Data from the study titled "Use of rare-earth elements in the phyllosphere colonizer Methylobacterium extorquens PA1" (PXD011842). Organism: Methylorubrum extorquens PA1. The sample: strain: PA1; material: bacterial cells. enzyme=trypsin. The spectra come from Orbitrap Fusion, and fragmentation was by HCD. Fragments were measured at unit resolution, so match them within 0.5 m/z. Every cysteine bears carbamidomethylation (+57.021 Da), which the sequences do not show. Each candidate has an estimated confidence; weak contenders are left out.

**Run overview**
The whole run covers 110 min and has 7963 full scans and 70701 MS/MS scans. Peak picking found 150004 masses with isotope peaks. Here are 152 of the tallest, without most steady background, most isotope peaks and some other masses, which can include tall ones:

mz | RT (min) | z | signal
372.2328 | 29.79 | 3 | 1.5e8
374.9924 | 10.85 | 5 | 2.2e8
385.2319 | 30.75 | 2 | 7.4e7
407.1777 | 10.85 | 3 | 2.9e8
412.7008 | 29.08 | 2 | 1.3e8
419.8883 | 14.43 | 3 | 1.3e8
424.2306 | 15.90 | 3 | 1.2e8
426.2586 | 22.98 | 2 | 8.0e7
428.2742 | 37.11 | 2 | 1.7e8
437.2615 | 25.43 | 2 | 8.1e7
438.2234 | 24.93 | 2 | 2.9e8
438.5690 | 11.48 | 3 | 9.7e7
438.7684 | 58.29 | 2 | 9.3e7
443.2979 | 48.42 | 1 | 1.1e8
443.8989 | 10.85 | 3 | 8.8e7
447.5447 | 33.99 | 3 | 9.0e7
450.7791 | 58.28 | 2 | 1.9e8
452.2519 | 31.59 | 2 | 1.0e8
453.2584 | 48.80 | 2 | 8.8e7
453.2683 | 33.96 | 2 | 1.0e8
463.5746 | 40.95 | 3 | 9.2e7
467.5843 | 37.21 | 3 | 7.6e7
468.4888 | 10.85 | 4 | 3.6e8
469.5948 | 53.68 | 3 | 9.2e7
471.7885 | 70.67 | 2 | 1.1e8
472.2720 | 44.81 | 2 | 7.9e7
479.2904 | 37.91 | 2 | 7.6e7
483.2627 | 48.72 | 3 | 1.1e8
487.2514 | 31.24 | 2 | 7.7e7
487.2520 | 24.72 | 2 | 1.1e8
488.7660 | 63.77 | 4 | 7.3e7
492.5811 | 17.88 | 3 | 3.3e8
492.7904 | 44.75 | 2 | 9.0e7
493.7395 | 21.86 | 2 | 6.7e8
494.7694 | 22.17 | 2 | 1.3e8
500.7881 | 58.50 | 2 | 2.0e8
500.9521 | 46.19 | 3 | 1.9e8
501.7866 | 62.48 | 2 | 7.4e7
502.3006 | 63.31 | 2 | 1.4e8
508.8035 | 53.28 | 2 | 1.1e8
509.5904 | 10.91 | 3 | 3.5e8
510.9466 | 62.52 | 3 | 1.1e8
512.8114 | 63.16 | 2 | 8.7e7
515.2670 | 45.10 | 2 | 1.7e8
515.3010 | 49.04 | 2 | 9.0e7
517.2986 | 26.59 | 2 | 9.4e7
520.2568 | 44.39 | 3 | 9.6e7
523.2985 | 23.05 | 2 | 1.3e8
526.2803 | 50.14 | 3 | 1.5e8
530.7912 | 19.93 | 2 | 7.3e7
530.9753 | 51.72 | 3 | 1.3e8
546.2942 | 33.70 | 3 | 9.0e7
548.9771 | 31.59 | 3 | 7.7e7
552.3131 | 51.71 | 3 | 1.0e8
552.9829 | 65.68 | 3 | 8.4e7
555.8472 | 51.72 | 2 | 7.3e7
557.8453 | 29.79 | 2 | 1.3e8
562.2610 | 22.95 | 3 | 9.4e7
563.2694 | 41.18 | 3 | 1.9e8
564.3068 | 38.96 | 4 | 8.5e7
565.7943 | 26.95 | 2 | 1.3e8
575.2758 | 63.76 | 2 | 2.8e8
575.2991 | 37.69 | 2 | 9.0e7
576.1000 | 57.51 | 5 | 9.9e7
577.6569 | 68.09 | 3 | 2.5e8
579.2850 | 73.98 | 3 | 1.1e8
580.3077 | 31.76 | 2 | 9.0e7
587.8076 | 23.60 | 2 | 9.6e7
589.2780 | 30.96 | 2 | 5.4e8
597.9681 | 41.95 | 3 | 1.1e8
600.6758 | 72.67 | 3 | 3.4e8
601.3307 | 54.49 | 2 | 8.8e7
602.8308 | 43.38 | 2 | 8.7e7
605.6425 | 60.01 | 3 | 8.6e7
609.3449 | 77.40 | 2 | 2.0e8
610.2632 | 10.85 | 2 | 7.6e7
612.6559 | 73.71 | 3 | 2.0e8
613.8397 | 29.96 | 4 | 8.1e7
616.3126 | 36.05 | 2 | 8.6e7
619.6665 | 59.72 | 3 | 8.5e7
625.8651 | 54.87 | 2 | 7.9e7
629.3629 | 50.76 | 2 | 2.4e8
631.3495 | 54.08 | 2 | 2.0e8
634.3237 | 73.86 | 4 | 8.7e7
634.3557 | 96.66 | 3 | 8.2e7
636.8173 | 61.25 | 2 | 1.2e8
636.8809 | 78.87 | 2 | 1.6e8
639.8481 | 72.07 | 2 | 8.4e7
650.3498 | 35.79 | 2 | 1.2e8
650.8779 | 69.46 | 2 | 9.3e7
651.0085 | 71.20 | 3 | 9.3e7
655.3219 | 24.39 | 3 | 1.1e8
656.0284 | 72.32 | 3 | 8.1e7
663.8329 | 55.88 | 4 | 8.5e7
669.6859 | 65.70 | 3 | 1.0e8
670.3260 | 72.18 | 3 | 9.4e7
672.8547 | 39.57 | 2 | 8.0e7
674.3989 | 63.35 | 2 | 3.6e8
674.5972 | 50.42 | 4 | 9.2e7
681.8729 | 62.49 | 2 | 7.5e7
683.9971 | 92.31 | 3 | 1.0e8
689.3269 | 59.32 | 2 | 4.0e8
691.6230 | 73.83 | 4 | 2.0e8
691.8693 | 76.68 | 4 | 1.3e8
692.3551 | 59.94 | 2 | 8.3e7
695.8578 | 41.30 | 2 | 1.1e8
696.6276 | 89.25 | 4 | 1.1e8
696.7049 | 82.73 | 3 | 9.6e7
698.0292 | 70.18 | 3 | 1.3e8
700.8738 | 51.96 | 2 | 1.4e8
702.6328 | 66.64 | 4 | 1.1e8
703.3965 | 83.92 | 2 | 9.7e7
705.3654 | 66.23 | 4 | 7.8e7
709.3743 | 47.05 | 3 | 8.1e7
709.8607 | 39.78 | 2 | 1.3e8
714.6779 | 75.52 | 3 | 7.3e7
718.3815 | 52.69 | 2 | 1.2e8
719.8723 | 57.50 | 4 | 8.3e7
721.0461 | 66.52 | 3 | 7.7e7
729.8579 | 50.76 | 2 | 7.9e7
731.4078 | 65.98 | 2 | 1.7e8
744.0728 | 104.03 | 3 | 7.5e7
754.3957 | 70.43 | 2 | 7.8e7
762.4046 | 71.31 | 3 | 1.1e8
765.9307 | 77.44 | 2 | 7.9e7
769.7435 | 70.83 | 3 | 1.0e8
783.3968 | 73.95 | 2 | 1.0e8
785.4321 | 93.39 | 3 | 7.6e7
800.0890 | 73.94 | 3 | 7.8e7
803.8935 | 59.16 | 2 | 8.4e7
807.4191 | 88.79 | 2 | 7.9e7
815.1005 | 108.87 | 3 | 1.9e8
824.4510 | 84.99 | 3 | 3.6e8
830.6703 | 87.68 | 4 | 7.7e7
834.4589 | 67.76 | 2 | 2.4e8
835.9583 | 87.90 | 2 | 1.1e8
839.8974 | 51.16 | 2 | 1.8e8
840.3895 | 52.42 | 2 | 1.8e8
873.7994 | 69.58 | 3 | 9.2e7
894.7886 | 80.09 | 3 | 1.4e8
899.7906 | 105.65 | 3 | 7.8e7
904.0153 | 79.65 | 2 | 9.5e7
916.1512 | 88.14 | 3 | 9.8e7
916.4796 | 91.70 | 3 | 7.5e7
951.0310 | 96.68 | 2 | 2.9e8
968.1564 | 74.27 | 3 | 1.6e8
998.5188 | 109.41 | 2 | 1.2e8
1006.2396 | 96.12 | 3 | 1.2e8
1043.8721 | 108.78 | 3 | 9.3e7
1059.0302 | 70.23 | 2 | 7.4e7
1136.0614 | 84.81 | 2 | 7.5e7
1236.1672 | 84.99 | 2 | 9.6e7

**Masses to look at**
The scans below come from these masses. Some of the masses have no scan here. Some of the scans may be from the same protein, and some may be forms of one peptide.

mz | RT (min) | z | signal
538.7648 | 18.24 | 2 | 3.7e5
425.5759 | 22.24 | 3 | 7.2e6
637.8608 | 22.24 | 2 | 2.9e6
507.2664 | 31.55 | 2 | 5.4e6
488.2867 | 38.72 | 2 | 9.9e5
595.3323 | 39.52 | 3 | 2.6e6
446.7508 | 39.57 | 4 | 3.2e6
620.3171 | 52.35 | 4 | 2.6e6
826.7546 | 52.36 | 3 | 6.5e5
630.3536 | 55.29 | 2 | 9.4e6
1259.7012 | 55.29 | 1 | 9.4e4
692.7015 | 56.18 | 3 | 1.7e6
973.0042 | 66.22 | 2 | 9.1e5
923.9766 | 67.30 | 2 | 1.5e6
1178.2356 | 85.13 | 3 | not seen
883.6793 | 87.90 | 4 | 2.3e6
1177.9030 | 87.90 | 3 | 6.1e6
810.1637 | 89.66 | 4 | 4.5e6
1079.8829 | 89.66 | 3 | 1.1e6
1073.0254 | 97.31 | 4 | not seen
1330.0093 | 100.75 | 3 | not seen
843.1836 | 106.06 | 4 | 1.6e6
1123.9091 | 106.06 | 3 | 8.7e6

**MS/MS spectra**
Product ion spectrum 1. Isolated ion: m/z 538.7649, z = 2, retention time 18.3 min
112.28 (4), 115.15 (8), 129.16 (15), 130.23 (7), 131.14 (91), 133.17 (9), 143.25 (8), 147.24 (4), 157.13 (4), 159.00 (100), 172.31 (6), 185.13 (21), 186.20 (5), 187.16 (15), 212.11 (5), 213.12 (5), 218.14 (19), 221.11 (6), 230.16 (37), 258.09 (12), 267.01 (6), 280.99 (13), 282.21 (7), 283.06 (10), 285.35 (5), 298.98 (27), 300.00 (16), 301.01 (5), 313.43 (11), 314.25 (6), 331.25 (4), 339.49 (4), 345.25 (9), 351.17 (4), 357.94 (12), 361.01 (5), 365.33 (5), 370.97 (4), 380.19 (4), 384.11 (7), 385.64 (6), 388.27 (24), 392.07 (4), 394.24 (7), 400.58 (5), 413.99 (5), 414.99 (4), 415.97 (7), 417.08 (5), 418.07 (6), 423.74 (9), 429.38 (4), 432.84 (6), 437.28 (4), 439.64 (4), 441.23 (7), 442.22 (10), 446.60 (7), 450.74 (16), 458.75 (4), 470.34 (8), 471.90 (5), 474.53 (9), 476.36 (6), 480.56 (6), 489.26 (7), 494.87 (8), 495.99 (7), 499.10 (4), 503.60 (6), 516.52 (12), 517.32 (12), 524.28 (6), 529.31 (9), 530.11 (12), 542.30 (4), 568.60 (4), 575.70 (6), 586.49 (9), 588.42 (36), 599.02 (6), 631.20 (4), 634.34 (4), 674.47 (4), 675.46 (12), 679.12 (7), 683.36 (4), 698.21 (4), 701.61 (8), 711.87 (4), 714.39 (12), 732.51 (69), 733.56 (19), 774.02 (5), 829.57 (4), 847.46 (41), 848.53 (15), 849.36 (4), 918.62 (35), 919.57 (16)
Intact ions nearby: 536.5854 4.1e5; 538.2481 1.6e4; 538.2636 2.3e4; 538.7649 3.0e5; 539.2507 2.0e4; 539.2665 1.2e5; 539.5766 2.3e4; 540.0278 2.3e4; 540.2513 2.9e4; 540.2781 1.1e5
Peak annotations:
* 147.24 = y1
* 218.14 = y2
* 331.25 = y3
* 388.27 = y4
* 517.32 = y5
* 588.42 = y6
* 675.46 = y7
* 732.51 = y8
* 847.46 = y9
* 918.62 = y10
* 159.00 = b2
* 230.16 = b3
* 345.25 = b4
* 489.26 = b6
* 129.16 = y1-H2O
* 714.39 = y8-H2O
* 212.11 = b3-H2O
* 384.11 = b5-H2O
* 542.30 = b7-H2O
* 131.14 = a2
* 530.11 = precursor-H2O++
* 733.56 = y8 iso1
* 848.53 = y9 iso1
* 919.57 = y10 iso1
Likeliest peptide: SAADGSAEGLAK
Reliability: 99%
Next best: n/a

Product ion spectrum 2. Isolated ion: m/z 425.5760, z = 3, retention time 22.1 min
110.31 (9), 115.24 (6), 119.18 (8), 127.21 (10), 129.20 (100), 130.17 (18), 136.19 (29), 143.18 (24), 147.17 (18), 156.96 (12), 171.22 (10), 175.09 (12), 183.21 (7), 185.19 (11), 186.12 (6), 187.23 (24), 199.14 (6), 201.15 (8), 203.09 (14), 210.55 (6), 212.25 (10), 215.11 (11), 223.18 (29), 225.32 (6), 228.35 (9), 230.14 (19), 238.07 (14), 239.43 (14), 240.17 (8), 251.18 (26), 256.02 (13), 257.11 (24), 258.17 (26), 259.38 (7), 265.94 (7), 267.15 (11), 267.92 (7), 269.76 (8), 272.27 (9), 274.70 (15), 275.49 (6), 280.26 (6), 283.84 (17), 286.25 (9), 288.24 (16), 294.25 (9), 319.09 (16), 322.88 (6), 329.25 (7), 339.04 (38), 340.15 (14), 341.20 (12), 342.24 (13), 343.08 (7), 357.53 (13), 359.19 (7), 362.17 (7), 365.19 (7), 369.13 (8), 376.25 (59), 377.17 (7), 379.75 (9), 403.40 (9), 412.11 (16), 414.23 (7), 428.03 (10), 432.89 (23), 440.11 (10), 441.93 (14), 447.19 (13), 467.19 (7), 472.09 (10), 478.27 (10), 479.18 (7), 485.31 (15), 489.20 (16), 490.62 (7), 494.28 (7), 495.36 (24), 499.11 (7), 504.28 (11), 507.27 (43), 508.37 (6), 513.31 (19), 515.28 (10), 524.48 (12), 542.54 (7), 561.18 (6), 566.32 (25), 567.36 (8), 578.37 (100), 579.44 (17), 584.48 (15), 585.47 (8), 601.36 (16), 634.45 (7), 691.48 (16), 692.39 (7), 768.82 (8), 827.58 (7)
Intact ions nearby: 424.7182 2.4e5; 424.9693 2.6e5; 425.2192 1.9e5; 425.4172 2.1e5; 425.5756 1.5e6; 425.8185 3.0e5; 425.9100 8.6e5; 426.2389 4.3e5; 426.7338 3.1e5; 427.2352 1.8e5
Peak annotations:
* 147.17 = y1
* 376.25 = y3
* 507.27 = y4
* 578.37 = y5
* 691.48 = y6
* 524.48 = y10++
* 129.20 = y1-H2O
* 258.17 = y2-NH3
* 359.19 = y3-NH3
* 566.32 = b6-H2O
* 377.17 = y3 iso1
* 508.37 = y4 iso1
* 579.44 = y5 iso1
* 692.39 = y6 iso1
Likeliest peptide: VKPSATIAMTQK
Reliability: 99%
Next best: n/a

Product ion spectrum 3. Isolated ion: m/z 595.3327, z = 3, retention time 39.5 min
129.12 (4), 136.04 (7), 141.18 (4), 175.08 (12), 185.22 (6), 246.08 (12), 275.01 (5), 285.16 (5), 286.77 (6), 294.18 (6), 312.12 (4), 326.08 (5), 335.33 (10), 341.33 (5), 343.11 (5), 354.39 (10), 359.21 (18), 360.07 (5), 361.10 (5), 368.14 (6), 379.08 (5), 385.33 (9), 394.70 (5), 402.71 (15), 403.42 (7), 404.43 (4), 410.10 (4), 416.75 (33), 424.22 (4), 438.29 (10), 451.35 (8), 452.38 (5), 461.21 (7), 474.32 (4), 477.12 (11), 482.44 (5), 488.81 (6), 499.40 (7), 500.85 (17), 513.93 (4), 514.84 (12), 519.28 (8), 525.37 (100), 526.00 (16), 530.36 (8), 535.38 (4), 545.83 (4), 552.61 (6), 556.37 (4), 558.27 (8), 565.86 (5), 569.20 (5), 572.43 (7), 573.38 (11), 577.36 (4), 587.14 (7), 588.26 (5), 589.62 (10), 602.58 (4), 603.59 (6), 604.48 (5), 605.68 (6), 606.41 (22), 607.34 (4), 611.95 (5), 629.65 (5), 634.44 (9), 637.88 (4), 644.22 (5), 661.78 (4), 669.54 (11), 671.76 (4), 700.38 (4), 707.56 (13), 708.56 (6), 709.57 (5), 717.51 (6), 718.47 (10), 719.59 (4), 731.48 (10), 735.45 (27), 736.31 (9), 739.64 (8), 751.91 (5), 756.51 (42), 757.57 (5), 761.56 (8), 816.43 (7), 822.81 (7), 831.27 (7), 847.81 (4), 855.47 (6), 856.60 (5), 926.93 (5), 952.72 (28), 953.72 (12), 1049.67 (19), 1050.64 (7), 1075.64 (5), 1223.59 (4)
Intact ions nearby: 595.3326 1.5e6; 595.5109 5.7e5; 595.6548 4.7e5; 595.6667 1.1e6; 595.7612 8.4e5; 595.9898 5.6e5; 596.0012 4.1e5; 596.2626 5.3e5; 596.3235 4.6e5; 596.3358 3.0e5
Peak annotations:
* 175.08 = y1
* 385.33 = y3
* 499.40 = y4
* 669.54 = y6
* 335.33 = y6++
* 756.51 = y7
* 855.47 = y8
* 952.72 = y9
* 477.12 = y9++
* 1049.67 = y10
* 525.37 = y10++
* 572.43 = b5
* 735.45 = b6
* 416.75 = b7++
* 514.84 = b9++
* 558.27 = b10++
* 718.47 = b6-NH3
* 634.44 = b12-H2O++
* 589.62 = precursor-H2O+++
* 136.04 = imm(Y)
* 719.59 = b6-NH3 iso1
* 736.31 = b6 iso1
* 757.57 = y7 iso1
* 953.72 = y9 iso1
* 1050.64 = y10 iso1
Likeliest peptide: RGETKYPPVSGINPLR
Reliability: 99%
Next best: n/a

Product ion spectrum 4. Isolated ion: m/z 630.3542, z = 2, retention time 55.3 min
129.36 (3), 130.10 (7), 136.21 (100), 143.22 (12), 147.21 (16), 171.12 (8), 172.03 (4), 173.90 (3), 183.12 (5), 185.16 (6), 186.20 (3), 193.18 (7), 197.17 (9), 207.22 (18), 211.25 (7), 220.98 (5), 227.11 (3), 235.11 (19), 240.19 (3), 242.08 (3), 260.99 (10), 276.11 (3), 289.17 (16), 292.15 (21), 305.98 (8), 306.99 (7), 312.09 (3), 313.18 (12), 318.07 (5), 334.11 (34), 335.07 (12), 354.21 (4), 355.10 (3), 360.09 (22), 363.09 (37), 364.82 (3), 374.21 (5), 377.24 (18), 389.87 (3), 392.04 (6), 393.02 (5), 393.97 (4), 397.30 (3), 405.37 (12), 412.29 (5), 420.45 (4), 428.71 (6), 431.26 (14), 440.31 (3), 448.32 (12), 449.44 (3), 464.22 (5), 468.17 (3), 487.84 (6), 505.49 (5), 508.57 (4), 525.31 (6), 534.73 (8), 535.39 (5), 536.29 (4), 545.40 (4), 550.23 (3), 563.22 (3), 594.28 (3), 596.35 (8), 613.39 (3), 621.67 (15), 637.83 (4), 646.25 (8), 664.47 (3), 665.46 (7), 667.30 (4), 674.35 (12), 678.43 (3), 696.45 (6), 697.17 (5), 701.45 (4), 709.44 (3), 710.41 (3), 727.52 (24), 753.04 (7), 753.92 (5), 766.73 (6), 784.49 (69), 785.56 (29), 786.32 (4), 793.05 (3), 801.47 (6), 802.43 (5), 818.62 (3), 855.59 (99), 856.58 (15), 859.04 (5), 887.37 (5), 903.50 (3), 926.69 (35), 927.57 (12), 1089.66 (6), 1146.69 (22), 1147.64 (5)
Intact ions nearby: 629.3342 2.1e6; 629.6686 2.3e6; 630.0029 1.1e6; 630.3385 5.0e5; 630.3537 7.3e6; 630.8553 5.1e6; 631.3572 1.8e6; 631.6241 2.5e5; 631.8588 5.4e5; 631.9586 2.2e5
Peak annotations:
* 147.21 = y1
* 727.52 = y6
* 784.49 = y7
* 855.59 = y8
* 926.69 = y9
* 1089.66 = y10
* 1146.69 = y11
* 171.12 = b2
* 334.11 = b3
* 405.37 = b4
* 709.44 = y6-H2O
* 143.22 = a2
* 377.24 = a4
* 448.32 = a5
* 621.67 = precursor-H2O++
* 136.21 = imm(Y)
* 785.56 = y7 iso1
* 856.58 = y8 iso1
* 927.57 = y9 iso1
* 1147.64 = y11 iso1
Likeliest peptide: IGYAAGPEQLIK
Reliability: 99%
Next best: n/a

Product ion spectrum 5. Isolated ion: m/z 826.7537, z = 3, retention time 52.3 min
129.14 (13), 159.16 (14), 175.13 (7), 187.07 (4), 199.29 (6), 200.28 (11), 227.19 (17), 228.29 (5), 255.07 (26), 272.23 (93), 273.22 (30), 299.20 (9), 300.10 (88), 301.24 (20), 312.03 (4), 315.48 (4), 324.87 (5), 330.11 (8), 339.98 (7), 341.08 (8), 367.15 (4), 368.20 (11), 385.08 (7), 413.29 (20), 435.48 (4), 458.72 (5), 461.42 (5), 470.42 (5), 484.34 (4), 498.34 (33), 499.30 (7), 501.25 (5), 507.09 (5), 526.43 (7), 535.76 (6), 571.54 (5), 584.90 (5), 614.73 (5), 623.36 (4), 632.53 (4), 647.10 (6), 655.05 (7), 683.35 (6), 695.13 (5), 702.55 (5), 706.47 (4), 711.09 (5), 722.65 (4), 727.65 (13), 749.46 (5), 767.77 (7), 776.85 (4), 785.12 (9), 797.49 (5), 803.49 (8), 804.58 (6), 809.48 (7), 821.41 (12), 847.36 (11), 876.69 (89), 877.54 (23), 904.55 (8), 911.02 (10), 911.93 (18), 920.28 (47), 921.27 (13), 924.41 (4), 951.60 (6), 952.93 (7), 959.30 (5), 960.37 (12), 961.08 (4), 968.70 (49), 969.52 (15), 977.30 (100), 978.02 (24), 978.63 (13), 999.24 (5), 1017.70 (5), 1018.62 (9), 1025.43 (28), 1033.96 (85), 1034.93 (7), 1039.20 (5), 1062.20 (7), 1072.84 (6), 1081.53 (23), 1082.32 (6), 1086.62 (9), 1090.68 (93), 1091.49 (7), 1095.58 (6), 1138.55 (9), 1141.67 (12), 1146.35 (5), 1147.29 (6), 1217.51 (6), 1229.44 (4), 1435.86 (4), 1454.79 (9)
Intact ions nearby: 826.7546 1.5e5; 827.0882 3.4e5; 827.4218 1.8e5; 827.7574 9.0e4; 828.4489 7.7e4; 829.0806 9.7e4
Peak annotations:
* 1141.67 = y9
* 876.69 = y16++
* 920.28 = y17++
* 977.30 = y18++
* 1033.96 = y19++
* 300.10 = b2
* 413.29 = b3
* 526.43 = b4
* 1025.43 = b9
* 129.14 = y1-H2O
* 911.02 = y17-H2O++
* 623.36 = b5-NH3
* 272.23 = a2
* 498.34 = a4
* 727.65 = y13++ or b6
* 1081.53 = y20-NH3++ or y20-H2O++
* 159.16 = imm(W)
Likeliest peptide: WIILNSPSNPSGAAYTRDEMKK
Reliability: 90%
Next best: n/a

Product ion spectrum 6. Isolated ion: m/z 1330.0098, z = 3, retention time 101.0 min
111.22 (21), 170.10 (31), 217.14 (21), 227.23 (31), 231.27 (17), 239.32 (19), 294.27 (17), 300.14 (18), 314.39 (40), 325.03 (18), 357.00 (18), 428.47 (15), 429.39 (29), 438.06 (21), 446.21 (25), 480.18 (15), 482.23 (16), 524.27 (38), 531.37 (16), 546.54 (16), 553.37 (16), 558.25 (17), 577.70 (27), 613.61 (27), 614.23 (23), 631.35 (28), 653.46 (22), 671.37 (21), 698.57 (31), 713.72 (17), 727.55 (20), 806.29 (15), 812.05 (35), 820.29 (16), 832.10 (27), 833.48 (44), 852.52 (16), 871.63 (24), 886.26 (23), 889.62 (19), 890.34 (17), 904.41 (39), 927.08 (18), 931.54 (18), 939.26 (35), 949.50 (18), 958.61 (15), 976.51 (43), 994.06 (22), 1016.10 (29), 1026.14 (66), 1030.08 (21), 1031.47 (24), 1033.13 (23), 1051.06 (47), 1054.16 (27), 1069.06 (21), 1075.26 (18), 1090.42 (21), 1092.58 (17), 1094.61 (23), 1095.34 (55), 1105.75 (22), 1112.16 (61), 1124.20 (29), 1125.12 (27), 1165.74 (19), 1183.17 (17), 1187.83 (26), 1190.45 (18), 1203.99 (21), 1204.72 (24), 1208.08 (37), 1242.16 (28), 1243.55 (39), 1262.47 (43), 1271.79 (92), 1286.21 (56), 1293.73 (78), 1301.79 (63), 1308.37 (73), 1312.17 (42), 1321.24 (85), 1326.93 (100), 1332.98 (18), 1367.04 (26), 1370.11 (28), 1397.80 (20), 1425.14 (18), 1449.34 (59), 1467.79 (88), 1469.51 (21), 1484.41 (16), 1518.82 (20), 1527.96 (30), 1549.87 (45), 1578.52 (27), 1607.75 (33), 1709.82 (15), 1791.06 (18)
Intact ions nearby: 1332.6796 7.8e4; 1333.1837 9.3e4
Peak annotations: none made
Likeliest peptide: no reliable match

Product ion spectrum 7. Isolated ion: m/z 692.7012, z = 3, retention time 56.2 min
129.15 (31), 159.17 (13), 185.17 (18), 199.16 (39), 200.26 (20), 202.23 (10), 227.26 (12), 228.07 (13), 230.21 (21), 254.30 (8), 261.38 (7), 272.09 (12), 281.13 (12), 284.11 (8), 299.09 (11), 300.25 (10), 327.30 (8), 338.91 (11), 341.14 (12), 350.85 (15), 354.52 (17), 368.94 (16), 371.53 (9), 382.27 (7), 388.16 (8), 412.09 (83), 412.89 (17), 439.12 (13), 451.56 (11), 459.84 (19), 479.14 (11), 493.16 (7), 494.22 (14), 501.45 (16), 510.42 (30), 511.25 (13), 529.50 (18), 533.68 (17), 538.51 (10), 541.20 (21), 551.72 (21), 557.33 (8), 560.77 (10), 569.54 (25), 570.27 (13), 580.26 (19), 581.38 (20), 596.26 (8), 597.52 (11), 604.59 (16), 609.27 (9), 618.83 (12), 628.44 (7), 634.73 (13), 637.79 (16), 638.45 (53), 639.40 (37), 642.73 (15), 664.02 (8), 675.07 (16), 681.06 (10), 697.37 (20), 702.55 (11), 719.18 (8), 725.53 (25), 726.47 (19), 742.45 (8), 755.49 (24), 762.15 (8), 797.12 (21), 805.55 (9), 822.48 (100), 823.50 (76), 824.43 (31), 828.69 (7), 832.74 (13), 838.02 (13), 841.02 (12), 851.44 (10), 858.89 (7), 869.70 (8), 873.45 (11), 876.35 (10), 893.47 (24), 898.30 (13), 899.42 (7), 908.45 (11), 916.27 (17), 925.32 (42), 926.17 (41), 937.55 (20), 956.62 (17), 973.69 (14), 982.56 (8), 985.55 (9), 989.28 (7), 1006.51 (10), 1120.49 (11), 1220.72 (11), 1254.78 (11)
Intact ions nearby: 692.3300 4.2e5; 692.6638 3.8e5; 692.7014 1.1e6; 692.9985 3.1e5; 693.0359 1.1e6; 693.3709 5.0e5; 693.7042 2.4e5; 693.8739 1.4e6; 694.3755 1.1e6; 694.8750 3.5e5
Peak annotations:
* 439.12 = y3
* 510.42 = y4
* 581.38 = y5
* 638.45 = y6
* 725.53 = y7
* 822.48 = y8
* 412.09 = y8++
* 1120.49 = y11
* 560.77 = y11++
* 604.59 = y12++
* 230.21 = b2
* 529.50 = b4
* 755.49 = b6
* 869.70 = b7
* 956.62 = b8
* 479.14 = b8++
* 1254.78 = b11
* 493.16 = y4-NH3
* 202.23 = a2
* 159.17 = imm(W)
* 511.25 = y4 iso1
Likeliest peptide: TKWIILNSPSNPSGAAYTR
Reliability: 99%
Next best: n/a

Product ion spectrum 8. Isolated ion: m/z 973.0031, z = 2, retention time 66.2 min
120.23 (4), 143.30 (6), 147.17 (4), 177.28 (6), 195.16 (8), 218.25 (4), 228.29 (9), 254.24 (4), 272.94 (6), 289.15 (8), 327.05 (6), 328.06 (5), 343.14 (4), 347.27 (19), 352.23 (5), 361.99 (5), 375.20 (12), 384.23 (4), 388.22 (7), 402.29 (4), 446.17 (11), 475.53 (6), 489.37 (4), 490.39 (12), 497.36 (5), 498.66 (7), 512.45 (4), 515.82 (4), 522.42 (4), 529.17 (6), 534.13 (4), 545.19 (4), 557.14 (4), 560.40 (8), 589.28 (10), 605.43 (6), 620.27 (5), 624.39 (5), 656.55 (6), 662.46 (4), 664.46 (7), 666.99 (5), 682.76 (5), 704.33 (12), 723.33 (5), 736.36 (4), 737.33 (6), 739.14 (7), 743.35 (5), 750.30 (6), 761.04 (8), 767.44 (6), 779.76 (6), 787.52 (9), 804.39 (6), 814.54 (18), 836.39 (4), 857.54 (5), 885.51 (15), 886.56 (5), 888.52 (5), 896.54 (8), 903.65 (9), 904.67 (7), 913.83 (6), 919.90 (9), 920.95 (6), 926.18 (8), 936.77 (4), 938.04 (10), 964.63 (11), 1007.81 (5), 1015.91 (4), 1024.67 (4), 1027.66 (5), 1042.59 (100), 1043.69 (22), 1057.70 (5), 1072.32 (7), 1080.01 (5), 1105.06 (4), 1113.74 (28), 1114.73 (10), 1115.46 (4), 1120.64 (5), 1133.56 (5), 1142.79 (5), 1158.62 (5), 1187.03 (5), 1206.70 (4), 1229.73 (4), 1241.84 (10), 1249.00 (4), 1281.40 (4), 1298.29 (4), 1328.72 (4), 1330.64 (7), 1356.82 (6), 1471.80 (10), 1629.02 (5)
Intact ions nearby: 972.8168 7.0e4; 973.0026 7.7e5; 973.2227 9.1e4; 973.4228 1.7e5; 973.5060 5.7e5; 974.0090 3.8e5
Peak annotations:
* 147.17 = y1
* 218.25 = y2
* 289.15 = y3
* 388.22 = y4
* 489.37 = y5
* 560.40 = y6
* 787.52 = y8
* 888.52 = y9
* 1042.59 = y11
* 1113.74 = y12
* 1241.84 = y14
* 1356.82 = y15
* 1471.80 = y16
* 228.29 = b3
* 375.20 = b4
* 589.28 = b6
* 704.33 = b7
* 903.65 = b10
* 1057.70 = b12
* 1158.62 = b13
* 1024.67 = y11-H2O
* 743.35 = b8-H2O
* 814.54 = b9-H2O
* 885.51 = b10-H2O
* 143.30 = a2
* 347.27 = a4
* 446.17 = a5
* 804.39 = a9
* 120.23 = imm(F)
* 886.56 = b10-H2O iso1
* 904.67 = b10 iso1
* 1043.69 = y11 iso1
* 1114.73 = y12 iso1
Likeliest peptide: GLGFVDDGAAPGTQVATVAAK
Reliability: 99%
Next best: n/a

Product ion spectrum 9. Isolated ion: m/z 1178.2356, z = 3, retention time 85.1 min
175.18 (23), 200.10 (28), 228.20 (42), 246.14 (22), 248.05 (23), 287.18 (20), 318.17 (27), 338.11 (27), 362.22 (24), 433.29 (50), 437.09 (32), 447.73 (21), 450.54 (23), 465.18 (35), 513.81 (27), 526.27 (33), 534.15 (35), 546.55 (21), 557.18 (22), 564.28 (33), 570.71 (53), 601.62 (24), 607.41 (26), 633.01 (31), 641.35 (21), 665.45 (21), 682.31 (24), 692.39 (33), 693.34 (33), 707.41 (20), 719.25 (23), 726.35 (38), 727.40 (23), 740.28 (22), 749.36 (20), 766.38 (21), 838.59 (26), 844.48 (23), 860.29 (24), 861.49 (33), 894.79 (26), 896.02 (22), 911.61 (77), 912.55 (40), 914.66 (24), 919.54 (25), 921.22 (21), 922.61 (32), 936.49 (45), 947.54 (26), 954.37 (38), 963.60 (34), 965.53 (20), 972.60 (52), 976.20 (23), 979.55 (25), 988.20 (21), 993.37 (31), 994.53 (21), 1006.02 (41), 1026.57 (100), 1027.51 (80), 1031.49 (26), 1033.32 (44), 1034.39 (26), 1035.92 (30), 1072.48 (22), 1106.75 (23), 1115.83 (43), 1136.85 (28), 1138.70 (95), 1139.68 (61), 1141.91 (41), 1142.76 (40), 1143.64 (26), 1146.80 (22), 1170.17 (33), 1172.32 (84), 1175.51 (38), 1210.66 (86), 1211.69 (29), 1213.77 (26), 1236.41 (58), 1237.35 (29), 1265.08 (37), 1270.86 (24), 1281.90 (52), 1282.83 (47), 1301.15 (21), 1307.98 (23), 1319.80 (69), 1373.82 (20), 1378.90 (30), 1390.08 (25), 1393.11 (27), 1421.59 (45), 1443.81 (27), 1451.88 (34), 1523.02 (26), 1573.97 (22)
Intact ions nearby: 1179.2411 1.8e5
Peak annotations:
* 175.18 = y1
* 246.14 = y2
* 911.61 = y8
* 1026.57 = y9
* 513.81 = y9++
* 1139.68 = y10
* 1210.66 = y11
* 1281.90 = y12
* 1451.88 = y14
* 1523.02 = y15
* 1141.91 = y22++
* 1170.17 = y23++
* 1213.77 = y24++
* 1072.48 = y31+++
* 318.17 = b3
* 465.18 = b4
* 564.28 = b5
* 692.39 = b6
* 749.36 = b7
* 228.20 = y2-H2O
* 1172.32 = precursor-H2O+++
* 1027.51 = y9 iso1
* 1211.69 = y11 iso1
* 1282.83 = y12 iso1
Likeliest peptide: AMDFVQGQQTSGASSISQWAAVAALDGTQEHLAR via the M+1 peak
Reliability: 70%
Next best: AMDFVQGQQTSGASSISQ(deam)WAAVAALDGTQEHLAR, probability 5%; AMDFVQGQ(deam)QTSGASSISQWAAVAALDGTQEHLAR, probability 5%

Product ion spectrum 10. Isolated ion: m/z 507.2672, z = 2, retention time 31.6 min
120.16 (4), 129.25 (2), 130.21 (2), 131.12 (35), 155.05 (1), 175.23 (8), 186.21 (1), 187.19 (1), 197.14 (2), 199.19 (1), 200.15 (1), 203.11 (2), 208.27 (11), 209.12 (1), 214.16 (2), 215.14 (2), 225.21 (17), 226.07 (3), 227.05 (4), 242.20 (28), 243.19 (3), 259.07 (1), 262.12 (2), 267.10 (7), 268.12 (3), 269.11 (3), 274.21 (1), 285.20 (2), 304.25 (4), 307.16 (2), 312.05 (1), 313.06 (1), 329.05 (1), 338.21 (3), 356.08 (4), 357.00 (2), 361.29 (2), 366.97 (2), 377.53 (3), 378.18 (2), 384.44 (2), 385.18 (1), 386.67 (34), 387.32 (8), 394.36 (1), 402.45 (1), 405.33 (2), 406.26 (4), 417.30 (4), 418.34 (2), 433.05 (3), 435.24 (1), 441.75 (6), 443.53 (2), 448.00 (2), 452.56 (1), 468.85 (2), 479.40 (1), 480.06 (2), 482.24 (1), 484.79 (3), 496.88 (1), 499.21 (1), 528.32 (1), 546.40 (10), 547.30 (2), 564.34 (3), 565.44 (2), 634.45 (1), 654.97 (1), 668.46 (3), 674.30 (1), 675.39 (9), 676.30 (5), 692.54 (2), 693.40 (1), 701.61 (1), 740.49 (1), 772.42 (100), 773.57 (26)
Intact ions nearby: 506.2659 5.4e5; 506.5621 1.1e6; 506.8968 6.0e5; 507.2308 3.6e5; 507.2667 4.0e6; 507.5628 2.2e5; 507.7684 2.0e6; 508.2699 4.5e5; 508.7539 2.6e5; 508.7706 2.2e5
Peak annotations:
* 175.23 = y1
* 304.25 = y2
* 417.30 = y3
* 546.40 = y4
* 675.39 = y5
* 338.21 = y5++
* 772.42 = y6
* 386.67 = y6++
* 242.20 = b2
* 225.21 = b2-NH3
* 214.16 = a2
* 547.30 = y4 iso1
* 676.30 = y5 iso1
* 773.57 = y6 iso1
Likeliest peptide: LQPEELER
Reliability: 99%
Next best: n/a

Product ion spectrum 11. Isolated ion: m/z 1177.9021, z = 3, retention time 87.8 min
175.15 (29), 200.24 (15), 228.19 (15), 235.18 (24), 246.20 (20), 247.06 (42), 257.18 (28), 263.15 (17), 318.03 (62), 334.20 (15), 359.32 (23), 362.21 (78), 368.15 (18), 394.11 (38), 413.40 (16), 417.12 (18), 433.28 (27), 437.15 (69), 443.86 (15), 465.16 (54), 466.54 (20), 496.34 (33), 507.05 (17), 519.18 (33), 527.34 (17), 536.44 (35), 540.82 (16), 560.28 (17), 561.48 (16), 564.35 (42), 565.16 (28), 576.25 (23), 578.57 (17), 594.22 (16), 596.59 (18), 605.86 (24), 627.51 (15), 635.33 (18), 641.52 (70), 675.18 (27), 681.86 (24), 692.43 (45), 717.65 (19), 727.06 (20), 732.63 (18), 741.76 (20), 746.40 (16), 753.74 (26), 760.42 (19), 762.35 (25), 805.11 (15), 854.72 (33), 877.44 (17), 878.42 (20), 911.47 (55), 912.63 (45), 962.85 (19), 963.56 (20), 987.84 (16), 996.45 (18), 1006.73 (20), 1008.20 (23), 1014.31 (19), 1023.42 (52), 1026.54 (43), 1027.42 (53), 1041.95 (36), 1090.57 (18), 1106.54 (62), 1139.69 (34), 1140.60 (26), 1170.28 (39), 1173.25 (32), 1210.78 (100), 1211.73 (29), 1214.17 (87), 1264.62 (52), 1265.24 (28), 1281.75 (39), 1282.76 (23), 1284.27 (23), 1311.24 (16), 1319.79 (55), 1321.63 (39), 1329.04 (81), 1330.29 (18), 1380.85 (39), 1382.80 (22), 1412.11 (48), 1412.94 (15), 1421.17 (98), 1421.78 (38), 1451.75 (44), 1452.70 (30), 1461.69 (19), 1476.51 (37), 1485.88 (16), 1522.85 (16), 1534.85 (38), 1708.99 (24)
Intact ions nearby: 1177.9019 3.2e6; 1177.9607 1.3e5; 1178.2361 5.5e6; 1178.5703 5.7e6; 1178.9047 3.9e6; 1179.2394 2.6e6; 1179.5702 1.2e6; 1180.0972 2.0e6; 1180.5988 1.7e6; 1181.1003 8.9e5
Peak annotations:
* 175.15 = y1
* 246.20 = y2
* 359.32 = y3
* 496.34 = y4
* 854.72 = y7
* 911.47 = y8
* 1026.54 = y9
* 1139.69 = y10
* 1210.78 = y11
* 605.86 = y11++
* 1281.75 = y12
* 641.52 = y12++
* 1380.85 = y13
* 1451.75 = y14
* 1522.85 = y15
* 1708.99 = y16
* 962.85 = y18++
* 1170.28 = y23++
* 1421.17 = y28++
* 1023.42 = y30+++
* 318.03 = b3
* 465.16 = b4
* 564.35 = b5
* 692.43 = b6
* 877.44 = b8
* 1106.54 = b10
* 1321.63 = b13
* 1311.24 = b26++
* 228.19 = y2-H2O
* 996.45 = b19-H2O++
* 1140.60 = y10 iso1
* 1211.73 = y11 iso1
* 1282.76 = y12 iso1
* 1452.70 = y14 iso1
Likeliest peptide: AMDFVQGQQTSGASSISQWAAVAALDGTQEHLAR
Reliability: 99%
Next best: n/a

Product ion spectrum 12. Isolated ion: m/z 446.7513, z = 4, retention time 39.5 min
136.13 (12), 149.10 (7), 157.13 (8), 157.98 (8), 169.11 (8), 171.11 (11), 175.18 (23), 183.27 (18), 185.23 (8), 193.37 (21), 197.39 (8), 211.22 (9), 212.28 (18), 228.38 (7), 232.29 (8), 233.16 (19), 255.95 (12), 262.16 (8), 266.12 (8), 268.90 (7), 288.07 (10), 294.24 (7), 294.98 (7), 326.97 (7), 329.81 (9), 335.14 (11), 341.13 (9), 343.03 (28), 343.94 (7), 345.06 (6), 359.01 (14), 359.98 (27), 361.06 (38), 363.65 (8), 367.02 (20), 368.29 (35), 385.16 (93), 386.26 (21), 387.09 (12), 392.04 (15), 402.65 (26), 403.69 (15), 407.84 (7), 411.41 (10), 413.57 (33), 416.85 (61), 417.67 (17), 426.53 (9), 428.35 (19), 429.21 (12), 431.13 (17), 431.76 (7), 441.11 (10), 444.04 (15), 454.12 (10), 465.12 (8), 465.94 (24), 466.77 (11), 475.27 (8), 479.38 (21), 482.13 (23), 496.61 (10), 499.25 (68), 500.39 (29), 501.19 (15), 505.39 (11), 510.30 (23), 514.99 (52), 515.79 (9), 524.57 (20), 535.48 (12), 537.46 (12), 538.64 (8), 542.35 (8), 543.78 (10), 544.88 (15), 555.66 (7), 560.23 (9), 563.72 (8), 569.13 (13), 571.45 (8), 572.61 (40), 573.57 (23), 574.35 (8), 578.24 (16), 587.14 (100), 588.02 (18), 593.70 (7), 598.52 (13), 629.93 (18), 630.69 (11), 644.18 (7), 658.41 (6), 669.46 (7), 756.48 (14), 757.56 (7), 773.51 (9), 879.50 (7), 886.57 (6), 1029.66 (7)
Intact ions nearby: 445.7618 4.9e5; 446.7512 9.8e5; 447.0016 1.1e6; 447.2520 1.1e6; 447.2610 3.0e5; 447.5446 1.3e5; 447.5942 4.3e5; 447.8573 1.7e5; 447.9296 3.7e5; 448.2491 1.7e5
The same neutral mass as scan 3, at another charge and at about the same time. Shared peaks include that scan's b7++, b9++, y1, y3, y4, y6 and y7.
Peak annotations:
* 175.18 = y1
* 288.07 = y2
* 385.16 = y3
* 499.25 = y4
* 669.46 = y6
* 756.48 = y7
* 428.35 = y8++
* 343.03 = b3
* 444.04 = b4
* 368.29 = b6++
* 416.85 = b7++
* 465.12 = b8++
* 514.99 = b9++
* 587.14 = b11++
* 136.13 = imm(Y)
* 386.26 = y3 iso1
* 500.39 = y4 iso1
* 757.56 = y7 iso1
Likeliest peptide: RGETKYPPVSGINPLR
Reliability: 99%
Next best: n/a

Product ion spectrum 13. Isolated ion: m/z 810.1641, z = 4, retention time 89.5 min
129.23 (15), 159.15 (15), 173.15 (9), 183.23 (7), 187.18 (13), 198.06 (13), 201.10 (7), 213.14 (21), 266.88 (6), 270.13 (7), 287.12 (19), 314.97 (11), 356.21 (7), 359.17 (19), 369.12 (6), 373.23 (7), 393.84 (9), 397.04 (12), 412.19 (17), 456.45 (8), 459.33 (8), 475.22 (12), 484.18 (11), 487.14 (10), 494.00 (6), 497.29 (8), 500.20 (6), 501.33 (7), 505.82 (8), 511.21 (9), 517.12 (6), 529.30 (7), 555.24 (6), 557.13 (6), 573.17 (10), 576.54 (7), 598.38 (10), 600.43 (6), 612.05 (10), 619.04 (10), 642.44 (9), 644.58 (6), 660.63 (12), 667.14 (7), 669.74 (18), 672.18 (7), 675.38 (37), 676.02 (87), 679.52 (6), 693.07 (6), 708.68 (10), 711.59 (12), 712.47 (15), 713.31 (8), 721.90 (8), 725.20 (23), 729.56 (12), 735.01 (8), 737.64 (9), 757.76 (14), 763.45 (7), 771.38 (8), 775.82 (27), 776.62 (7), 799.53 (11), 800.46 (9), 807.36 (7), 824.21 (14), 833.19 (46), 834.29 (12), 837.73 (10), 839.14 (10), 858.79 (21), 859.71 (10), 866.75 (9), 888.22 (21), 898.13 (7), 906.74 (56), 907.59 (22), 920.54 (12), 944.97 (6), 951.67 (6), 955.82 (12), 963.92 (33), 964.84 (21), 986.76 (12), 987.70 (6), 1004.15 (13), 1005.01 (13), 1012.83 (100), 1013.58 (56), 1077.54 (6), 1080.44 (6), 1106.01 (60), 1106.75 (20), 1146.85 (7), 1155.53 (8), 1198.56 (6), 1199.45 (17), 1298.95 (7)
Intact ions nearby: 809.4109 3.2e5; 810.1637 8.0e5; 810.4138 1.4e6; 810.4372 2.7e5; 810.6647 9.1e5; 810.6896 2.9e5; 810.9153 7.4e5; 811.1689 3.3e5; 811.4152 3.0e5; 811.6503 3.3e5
Peak annotations:
* 359.17 = y3
* 986.76 = y9
* 494.00 = y9++
* 619.04 = y11++
* 725.20 = y13++
* 833.19 = y15++
* 906.74 = y16++
* 963.92 = y17++
* 1012.83 = y18++
* 675.38 = y18+++
* 1106.01 = y20++
* 737.64 = y20+++
* 1198.56 = y22++
* 1298.95 = y24++
* 159.15 = b2
* 529.30 = b6
* 642.44 = b7
* 198.06 = b3-H2O
* 412.19 = b5-H2O
* 511.21 = b6-H2O
* 501.33 = a6
* 729.56 = y7 or b8
* 987.70 = y9 iso1
Likeliest peptide: ASGVDVISLSVGEPDFDTPDHIKEAAIDAIR
Reliability: 99%
Next best: n/a

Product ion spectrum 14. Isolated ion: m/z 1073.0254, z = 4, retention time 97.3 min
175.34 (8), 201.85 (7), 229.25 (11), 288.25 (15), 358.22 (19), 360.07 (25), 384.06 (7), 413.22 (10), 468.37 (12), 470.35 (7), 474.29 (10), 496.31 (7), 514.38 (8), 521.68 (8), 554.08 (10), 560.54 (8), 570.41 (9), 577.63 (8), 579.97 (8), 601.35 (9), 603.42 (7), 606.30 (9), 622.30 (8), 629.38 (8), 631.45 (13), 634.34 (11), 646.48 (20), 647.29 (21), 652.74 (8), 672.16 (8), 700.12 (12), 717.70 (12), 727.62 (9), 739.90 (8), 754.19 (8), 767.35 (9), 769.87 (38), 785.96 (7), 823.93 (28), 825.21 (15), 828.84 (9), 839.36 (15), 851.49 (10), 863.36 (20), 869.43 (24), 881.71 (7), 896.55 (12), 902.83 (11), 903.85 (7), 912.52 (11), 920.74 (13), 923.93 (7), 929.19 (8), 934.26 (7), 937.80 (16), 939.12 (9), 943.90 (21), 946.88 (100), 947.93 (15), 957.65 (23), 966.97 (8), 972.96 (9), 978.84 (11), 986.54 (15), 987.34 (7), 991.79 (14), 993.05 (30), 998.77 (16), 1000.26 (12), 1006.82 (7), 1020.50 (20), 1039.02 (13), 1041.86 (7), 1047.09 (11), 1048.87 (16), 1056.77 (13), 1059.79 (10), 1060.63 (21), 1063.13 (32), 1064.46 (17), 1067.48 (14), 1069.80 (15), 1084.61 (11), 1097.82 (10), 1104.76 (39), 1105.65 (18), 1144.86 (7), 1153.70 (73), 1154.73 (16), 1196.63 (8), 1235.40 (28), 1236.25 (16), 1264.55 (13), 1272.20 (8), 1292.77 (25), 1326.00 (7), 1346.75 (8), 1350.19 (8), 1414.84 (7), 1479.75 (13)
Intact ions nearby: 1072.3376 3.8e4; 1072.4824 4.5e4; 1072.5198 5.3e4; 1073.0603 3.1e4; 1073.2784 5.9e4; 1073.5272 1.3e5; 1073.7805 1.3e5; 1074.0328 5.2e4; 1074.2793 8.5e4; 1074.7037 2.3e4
Peak annotations:
* 175.34 = y1
* 646.48 = y5
* 514.38 = y9++
* 946.88 = y18++
* 1153.70 = y22++
* 769.87 = y22+++
* 1235.40 = y23++
* 1292.77 = y24++
* 1414.84 = y26++
* 943.90 = y26+++
* 991.79 = b9
* 1104.76 = b10
* 601.35 = b11++
* 629.38 = y5-NH3
* 1144.86 = y22-H2O++
* 1105.65 = b10 iso1
Likeliest peptide: EAGHEILLQLPMEPFDYPDSDPGPQTLLASARPGENLDR
Reliability: 50%
Next best: n/a

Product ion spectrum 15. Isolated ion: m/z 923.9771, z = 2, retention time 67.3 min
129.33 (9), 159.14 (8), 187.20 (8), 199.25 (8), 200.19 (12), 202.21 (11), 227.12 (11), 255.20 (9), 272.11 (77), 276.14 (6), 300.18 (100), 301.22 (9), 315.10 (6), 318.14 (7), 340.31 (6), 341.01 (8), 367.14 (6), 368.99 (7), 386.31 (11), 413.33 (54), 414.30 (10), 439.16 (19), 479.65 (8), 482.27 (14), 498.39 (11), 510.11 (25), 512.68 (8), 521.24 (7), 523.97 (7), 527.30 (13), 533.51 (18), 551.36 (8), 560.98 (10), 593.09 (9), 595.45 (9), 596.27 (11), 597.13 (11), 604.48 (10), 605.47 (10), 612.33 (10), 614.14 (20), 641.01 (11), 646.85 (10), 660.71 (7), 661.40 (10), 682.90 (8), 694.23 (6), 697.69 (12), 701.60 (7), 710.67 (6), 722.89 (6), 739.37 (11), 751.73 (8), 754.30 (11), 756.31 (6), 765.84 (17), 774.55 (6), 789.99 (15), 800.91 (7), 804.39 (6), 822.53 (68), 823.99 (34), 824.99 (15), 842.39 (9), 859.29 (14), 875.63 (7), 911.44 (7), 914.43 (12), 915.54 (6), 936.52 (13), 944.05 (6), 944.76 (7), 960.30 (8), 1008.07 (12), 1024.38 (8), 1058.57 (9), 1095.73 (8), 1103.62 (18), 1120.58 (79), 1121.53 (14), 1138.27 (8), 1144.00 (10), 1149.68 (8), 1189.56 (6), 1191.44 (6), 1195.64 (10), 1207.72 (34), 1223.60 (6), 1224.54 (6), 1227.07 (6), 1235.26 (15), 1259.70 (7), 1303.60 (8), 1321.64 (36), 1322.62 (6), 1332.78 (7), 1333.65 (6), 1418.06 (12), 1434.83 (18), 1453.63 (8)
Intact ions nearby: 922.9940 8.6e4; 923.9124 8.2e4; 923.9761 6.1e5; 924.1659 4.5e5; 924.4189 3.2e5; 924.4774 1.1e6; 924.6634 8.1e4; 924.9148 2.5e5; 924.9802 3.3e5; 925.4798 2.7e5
Compared with scan 7, this peptide measures about 229.14 Da lighter. Recurring here: scan 7's y3, y4, y8, y11, y11++ and y12++. Shifted by that mass: that scan's b4 to 300.18 (b2 here).
Peak annotations:
* 276.14 = y2
* 439.16 = y3
* 510.11 = y4
* 822.53 = y8
* 936.52 = y9
* 1120.58 = y11
* 560.98 = y11++
* 1207.72 = y12
* 604.48 = y12++
* 1321.64 = y13
* 661.40 = y13++
* 1434.83 = y14
* 774.55 = y15++
* 300.18 = b2
* 413.33 = b3
* 911.44 = b8
* 804.39 = y8-H2O
* 1103.62 = y11-NH3
* 1189.56 = y12-H2O
* 1303.60 = y13-H2O
* 272.11 = a2
* 498.39 = a4
* 612.33 = a5
* 414.30 = b3 iso1
* 1121.53 = y11 iso1
* 1322.62 = y13 iso1
Likeliest peptide: WIILNSPSNPSGAAYTR
Reliability: 99%
Next best: n/a

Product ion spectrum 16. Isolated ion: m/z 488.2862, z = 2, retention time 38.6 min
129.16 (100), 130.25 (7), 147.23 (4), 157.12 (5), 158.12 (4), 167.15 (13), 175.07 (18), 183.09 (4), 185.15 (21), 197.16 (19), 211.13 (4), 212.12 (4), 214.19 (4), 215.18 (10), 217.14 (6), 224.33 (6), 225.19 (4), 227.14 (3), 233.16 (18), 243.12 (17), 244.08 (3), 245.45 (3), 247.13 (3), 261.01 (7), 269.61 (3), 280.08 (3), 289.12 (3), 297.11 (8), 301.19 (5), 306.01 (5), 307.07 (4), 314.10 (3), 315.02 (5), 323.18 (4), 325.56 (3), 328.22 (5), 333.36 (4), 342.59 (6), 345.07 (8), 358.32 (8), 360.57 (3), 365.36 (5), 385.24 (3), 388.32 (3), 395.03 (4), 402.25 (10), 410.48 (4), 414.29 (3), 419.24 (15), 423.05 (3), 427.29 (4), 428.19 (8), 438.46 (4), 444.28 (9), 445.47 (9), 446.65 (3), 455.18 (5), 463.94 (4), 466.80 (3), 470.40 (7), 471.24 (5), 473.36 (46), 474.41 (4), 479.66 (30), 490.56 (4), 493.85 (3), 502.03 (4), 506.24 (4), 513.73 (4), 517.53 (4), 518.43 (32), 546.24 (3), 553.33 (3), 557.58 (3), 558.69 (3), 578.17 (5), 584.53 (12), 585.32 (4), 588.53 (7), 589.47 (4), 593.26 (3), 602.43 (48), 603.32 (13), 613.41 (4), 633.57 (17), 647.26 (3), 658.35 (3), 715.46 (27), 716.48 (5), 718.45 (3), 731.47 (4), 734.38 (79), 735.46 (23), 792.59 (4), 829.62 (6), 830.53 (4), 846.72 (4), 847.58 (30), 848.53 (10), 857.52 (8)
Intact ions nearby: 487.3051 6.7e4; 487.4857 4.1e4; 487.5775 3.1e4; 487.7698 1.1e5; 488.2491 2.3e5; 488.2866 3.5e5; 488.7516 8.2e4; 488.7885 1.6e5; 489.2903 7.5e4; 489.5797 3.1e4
Peak annotations:
* 175.07 = y1
* 419.24 = y3
* 518.43 = y4
* 633.57 = y5
* 734.38 = y6
* 847.58 = y7
* 402.25 = y3-NH3
* 214.19 = a2
* 479.66 = precursor-H2O++
* 735.46 = y6 iso1
* 848.53 = y7 iso1
Likeliest peptide: KITDVLMR
Reliability: 99%
Next best: n/a

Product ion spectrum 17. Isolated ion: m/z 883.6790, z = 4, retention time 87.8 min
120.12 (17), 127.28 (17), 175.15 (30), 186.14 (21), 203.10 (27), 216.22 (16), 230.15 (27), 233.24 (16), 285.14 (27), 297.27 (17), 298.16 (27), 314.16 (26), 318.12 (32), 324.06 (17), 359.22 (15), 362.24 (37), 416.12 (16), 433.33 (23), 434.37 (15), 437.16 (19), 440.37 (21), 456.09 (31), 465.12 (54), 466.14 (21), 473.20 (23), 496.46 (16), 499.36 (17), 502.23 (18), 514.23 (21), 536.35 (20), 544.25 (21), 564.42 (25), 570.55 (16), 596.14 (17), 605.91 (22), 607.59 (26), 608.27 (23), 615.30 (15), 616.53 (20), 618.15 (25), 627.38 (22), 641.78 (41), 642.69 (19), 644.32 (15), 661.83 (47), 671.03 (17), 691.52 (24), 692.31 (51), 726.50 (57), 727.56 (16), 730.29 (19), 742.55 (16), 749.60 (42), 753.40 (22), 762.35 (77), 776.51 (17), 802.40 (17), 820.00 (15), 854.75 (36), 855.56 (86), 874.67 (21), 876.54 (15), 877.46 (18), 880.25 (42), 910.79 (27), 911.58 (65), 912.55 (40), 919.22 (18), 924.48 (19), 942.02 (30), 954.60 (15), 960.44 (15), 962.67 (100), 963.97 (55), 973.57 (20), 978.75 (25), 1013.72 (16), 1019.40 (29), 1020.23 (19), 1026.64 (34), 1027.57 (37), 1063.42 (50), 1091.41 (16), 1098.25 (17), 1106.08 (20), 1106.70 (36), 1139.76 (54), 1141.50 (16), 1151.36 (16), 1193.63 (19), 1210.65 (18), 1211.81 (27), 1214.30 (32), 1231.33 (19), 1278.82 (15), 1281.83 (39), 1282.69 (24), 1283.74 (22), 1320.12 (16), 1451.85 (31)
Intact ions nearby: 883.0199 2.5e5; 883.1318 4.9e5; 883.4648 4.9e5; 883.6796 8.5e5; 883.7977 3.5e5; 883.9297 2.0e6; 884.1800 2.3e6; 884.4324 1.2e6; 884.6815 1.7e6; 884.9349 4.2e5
The same neutral mass as scan 11, at another charge and at about the same time. The peaks in common include that scan's y7, y8, y9, y10, y11, y12, y14 and y18++.
Peak annotations:
* 175.15 = y1
* 359.22 = y3
* 496.46 = y4
* 753.40 = y6
* 854.75 = y7
* 911.58 = y8
* 1026.64 = y9
* 1139.76 = y10
* 570.55 = y10++
* 1210.65 = y11
* 1281.83 = y12
* 1451.85 = y14
* 726.50 = y14++
* 762.35 = y15++
* 919.22 = y17++
* 962.67 = y18++
* 1019.40 = y19++
* 1106.08 = y21++
* 203.10 = b2
* 318.12 = b3
* 465.12 = b4
* 564.42 = b5
* 692.31 = b6
* 749.60 = b7
* 877.46 = b8
* 1193.63 = b11
* 120.12 = imm(F)
* 466.14 = b4 iso1
* 1282.69 = y12 iso1
Likeliest peptide: AMDFVQGQQTSGASSISQWAAVAALDGTQEHLAR
Reliability: 99%
Next best: n/a

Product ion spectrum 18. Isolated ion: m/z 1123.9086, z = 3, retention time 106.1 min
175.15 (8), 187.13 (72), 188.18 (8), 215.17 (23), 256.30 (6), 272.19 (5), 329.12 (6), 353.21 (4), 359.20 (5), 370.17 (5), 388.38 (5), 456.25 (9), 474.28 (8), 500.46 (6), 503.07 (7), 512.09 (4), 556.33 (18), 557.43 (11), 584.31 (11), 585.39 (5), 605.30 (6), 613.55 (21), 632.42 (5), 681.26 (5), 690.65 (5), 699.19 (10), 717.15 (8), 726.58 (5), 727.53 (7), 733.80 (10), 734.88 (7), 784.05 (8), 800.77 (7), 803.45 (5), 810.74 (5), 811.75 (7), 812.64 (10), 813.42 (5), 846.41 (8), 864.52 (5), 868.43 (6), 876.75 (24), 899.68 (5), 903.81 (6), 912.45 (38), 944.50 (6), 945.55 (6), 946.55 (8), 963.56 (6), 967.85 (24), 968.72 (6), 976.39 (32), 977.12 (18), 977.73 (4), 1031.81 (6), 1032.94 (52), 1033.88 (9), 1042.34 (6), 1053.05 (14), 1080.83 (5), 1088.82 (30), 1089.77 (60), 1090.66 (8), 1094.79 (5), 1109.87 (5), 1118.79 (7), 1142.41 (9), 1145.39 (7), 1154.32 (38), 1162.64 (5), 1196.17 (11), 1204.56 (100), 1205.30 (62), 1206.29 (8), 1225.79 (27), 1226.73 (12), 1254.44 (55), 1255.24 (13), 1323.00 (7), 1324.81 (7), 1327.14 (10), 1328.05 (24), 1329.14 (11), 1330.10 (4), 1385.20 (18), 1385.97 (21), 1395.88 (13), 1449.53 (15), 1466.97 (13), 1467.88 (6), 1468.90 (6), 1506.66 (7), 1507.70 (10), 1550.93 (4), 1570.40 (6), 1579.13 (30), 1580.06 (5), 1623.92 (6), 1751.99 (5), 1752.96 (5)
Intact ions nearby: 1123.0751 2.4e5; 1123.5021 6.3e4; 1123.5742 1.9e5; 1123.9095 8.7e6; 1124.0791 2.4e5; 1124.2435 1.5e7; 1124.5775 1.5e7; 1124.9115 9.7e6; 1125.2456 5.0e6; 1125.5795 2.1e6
Peak annotations:
* 175.15 = y1
* 556.33 = y5
* 726.58 = y7
* 1031.81 = y10
* 1088.82 = y11
* 1225.79 = y12
* 613.55 = y12++
* 1324.81 = y13
* 1395.88 = y14
* 1466.97 = y15
* 1751.99 = y18
* 876.75 = y18++
* 912.45 = y19++
* 976.39 = y20++
* 1032.94 = y21++
* 1204.56 = y24++
* 1327.14 = y26++
* 1385.20 = y27++
* 1506.66 = y29++
* 215.17 = b2
* 272.19 = b3
* 474.28 = b5
* 864.52 = b8
* 963.56 = b9
* 1323.00 = b26++
* 456.25 = b5-H2O
* 584.31 = b6-H2O
* 846.41 = b8-H2O
* 945.55 = b9-H2O
* 946.55 = b9-NH3
* 187.13 = a2
* 1226.73 = y12 iso1
* 1467.88 = y15 iso1
* 1752.96 = y18 iso1
Likeliest peptide: TIGSDQDFVTELLQAEGVAAVHGSAFGLGPNLR
Reliability: 99%
Next best: n/a

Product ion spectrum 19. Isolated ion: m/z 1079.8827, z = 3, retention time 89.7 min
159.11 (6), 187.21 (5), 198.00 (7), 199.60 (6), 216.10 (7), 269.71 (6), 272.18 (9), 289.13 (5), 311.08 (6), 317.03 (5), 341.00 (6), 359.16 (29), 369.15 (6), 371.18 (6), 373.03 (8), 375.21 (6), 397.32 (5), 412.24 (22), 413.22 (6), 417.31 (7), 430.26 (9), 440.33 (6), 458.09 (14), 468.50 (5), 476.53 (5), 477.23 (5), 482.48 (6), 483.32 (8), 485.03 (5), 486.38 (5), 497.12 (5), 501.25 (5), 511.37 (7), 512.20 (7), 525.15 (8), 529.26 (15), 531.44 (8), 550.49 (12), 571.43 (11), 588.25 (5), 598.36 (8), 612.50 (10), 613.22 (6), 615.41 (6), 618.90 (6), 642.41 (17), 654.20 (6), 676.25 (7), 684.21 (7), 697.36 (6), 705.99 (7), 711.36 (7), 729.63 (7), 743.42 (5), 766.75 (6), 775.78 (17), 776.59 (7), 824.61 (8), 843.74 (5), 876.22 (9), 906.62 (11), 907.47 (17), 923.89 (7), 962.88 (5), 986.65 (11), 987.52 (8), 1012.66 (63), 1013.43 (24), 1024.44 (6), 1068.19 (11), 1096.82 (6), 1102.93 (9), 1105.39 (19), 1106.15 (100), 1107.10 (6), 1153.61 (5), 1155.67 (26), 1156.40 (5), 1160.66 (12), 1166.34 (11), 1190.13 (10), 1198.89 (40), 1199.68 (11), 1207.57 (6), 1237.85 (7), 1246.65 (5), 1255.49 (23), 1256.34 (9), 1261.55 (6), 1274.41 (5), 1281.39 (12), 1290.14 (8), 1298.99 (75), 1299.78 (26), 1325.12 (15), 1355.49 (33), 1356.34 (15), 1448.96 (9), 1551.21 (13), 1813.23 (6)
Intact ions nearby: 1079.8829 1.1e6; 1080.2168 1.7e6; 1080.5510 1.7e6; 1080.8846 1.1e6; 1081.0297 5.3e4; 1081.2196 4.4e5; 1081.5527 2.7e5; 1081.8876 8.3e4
The same neutral mass as scan 13, at another charge and at about the same time. The peaks in common include scan 13's b7, y3, y9, y11++, y16++, y18++, y22++ and y24++.
Peak annotations:
* 359.16 = y3
* 986.65 = y9
* 550.49 = y10++
* 618.90 = y11++
* 1448.96 = y13
* 775.78 = y14++
* 906.62 = y16++
* 1012.66 = y18++
* 1105.39 = y20++
* 1198.89 = y22++
* 1298.99 = y24++
* 1355.49 = y25++
* 159.11 = b2
* 216.10 = b3
* 430.26 = b5
* 529.26 = b6
* 642.41 = b7
* 1068.19 = y19-H2O++
* 198.00 = b3-H2O
* 412.24 = b5-H2O
* 1255.49 = y23++ or b24++
* 413.22 = b5-H2O iso1
* 987.52 = y9 iso1
Likeliest peptide: ASGVDVISLSVGEPDFDTPDHIKEAAIDAIR
Reliability: 99%
Next best: n/a

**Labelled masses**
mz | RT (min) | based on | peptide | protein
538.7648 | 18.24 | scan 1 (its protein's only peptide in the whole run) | SAADGSAEGLAK | NUDIX hydrolase (A0AAX3WD44) (rests on one peptide)
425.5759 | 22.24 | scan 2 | VKPSATIAMTQK | aatA
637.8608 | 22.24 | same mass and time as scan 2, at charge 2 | VKPSATIAMTQK | aatA
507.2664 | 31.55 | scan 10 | LQPEELER | aatA
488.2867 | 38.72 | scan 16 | KITDVLMR | aatA
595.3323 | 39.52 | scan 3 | RGETKYPPVSGINPLR | aatA
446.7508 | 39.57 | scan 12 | RGETKYPPVSGINPLR | aatA
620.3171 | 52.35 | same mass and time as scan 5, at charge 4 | WIILNSPSNPSGAAYTRDEMKK | aatA
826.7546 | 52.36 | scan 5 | WIILNSPSNPSGAAYTRDEMKK | aatA
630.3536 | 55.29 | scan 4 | IGYAAGPEQLIK | aatA
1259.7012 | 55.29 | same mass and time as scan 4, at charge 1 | IGYAAGPEQLIK | aatA
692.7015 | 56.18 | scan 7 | TKWIILNSPSNPSGAAYTR | aatA
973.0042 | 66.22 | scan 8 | GLGFVDDGAAPGTQVATVAAK | Divergent polysaccharide deacetylase family protein (A0AAX3WPR1)
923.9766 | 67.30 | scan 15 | WIILNSPSNPSGAAYTR | aatA
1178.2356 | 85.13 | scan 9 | AMDFVQGQQTSGASSISQWAAVAALDGTQEHLAR via the M+1 peak (modification uncertain) | aatA
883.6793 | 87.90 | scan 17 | AMDFVQGQQTSGASSISQWAAVAALDGTQEHLAR | aatA
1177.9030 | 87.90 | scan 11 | AMDFVQGQQTSGASSISQWAAVAALDGTQEHLAR | aatA
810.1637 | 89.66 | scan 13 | ASGVDVISLSVGEPDFDTPDHIKEAAIDAIR | aatA
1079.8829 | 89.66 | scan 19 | ASGVDVISLSVGEPDFDTPDHIKEAAIDAIR | aatA
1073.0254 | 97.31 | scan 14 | EAGHEILLQLPMEPFDYPDSDPGPQTLLASARPGENLDR (uncertain) | Divergent polysaccharide deacetylase family protein (A0AAX3WPR1), if the peptide is right
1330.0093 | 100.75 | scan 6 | unlabelled | -
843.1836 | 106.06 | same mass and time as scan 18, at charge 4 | TIGSDQDFVTELLQAEGVAAVHGSAFGLGPNLR | aatA
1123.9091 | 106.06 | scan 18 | TIGSDQDFVTELLQAEGVAAVHGSAFGLGPNLR | aatA

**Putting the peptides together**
- Scans 2, 3, 4, 5, 7, 9, 10, 11, 12, 13, 15, 16, 17, 18 and 19: 11 peptides of Aminotransferase (aatA, A0A1P8QV85, Methylorubrum extorquens). These scans cover residues 11-22, 28-74, 152-159, 165-195, 248-293 and 343-375 of its 400 residues.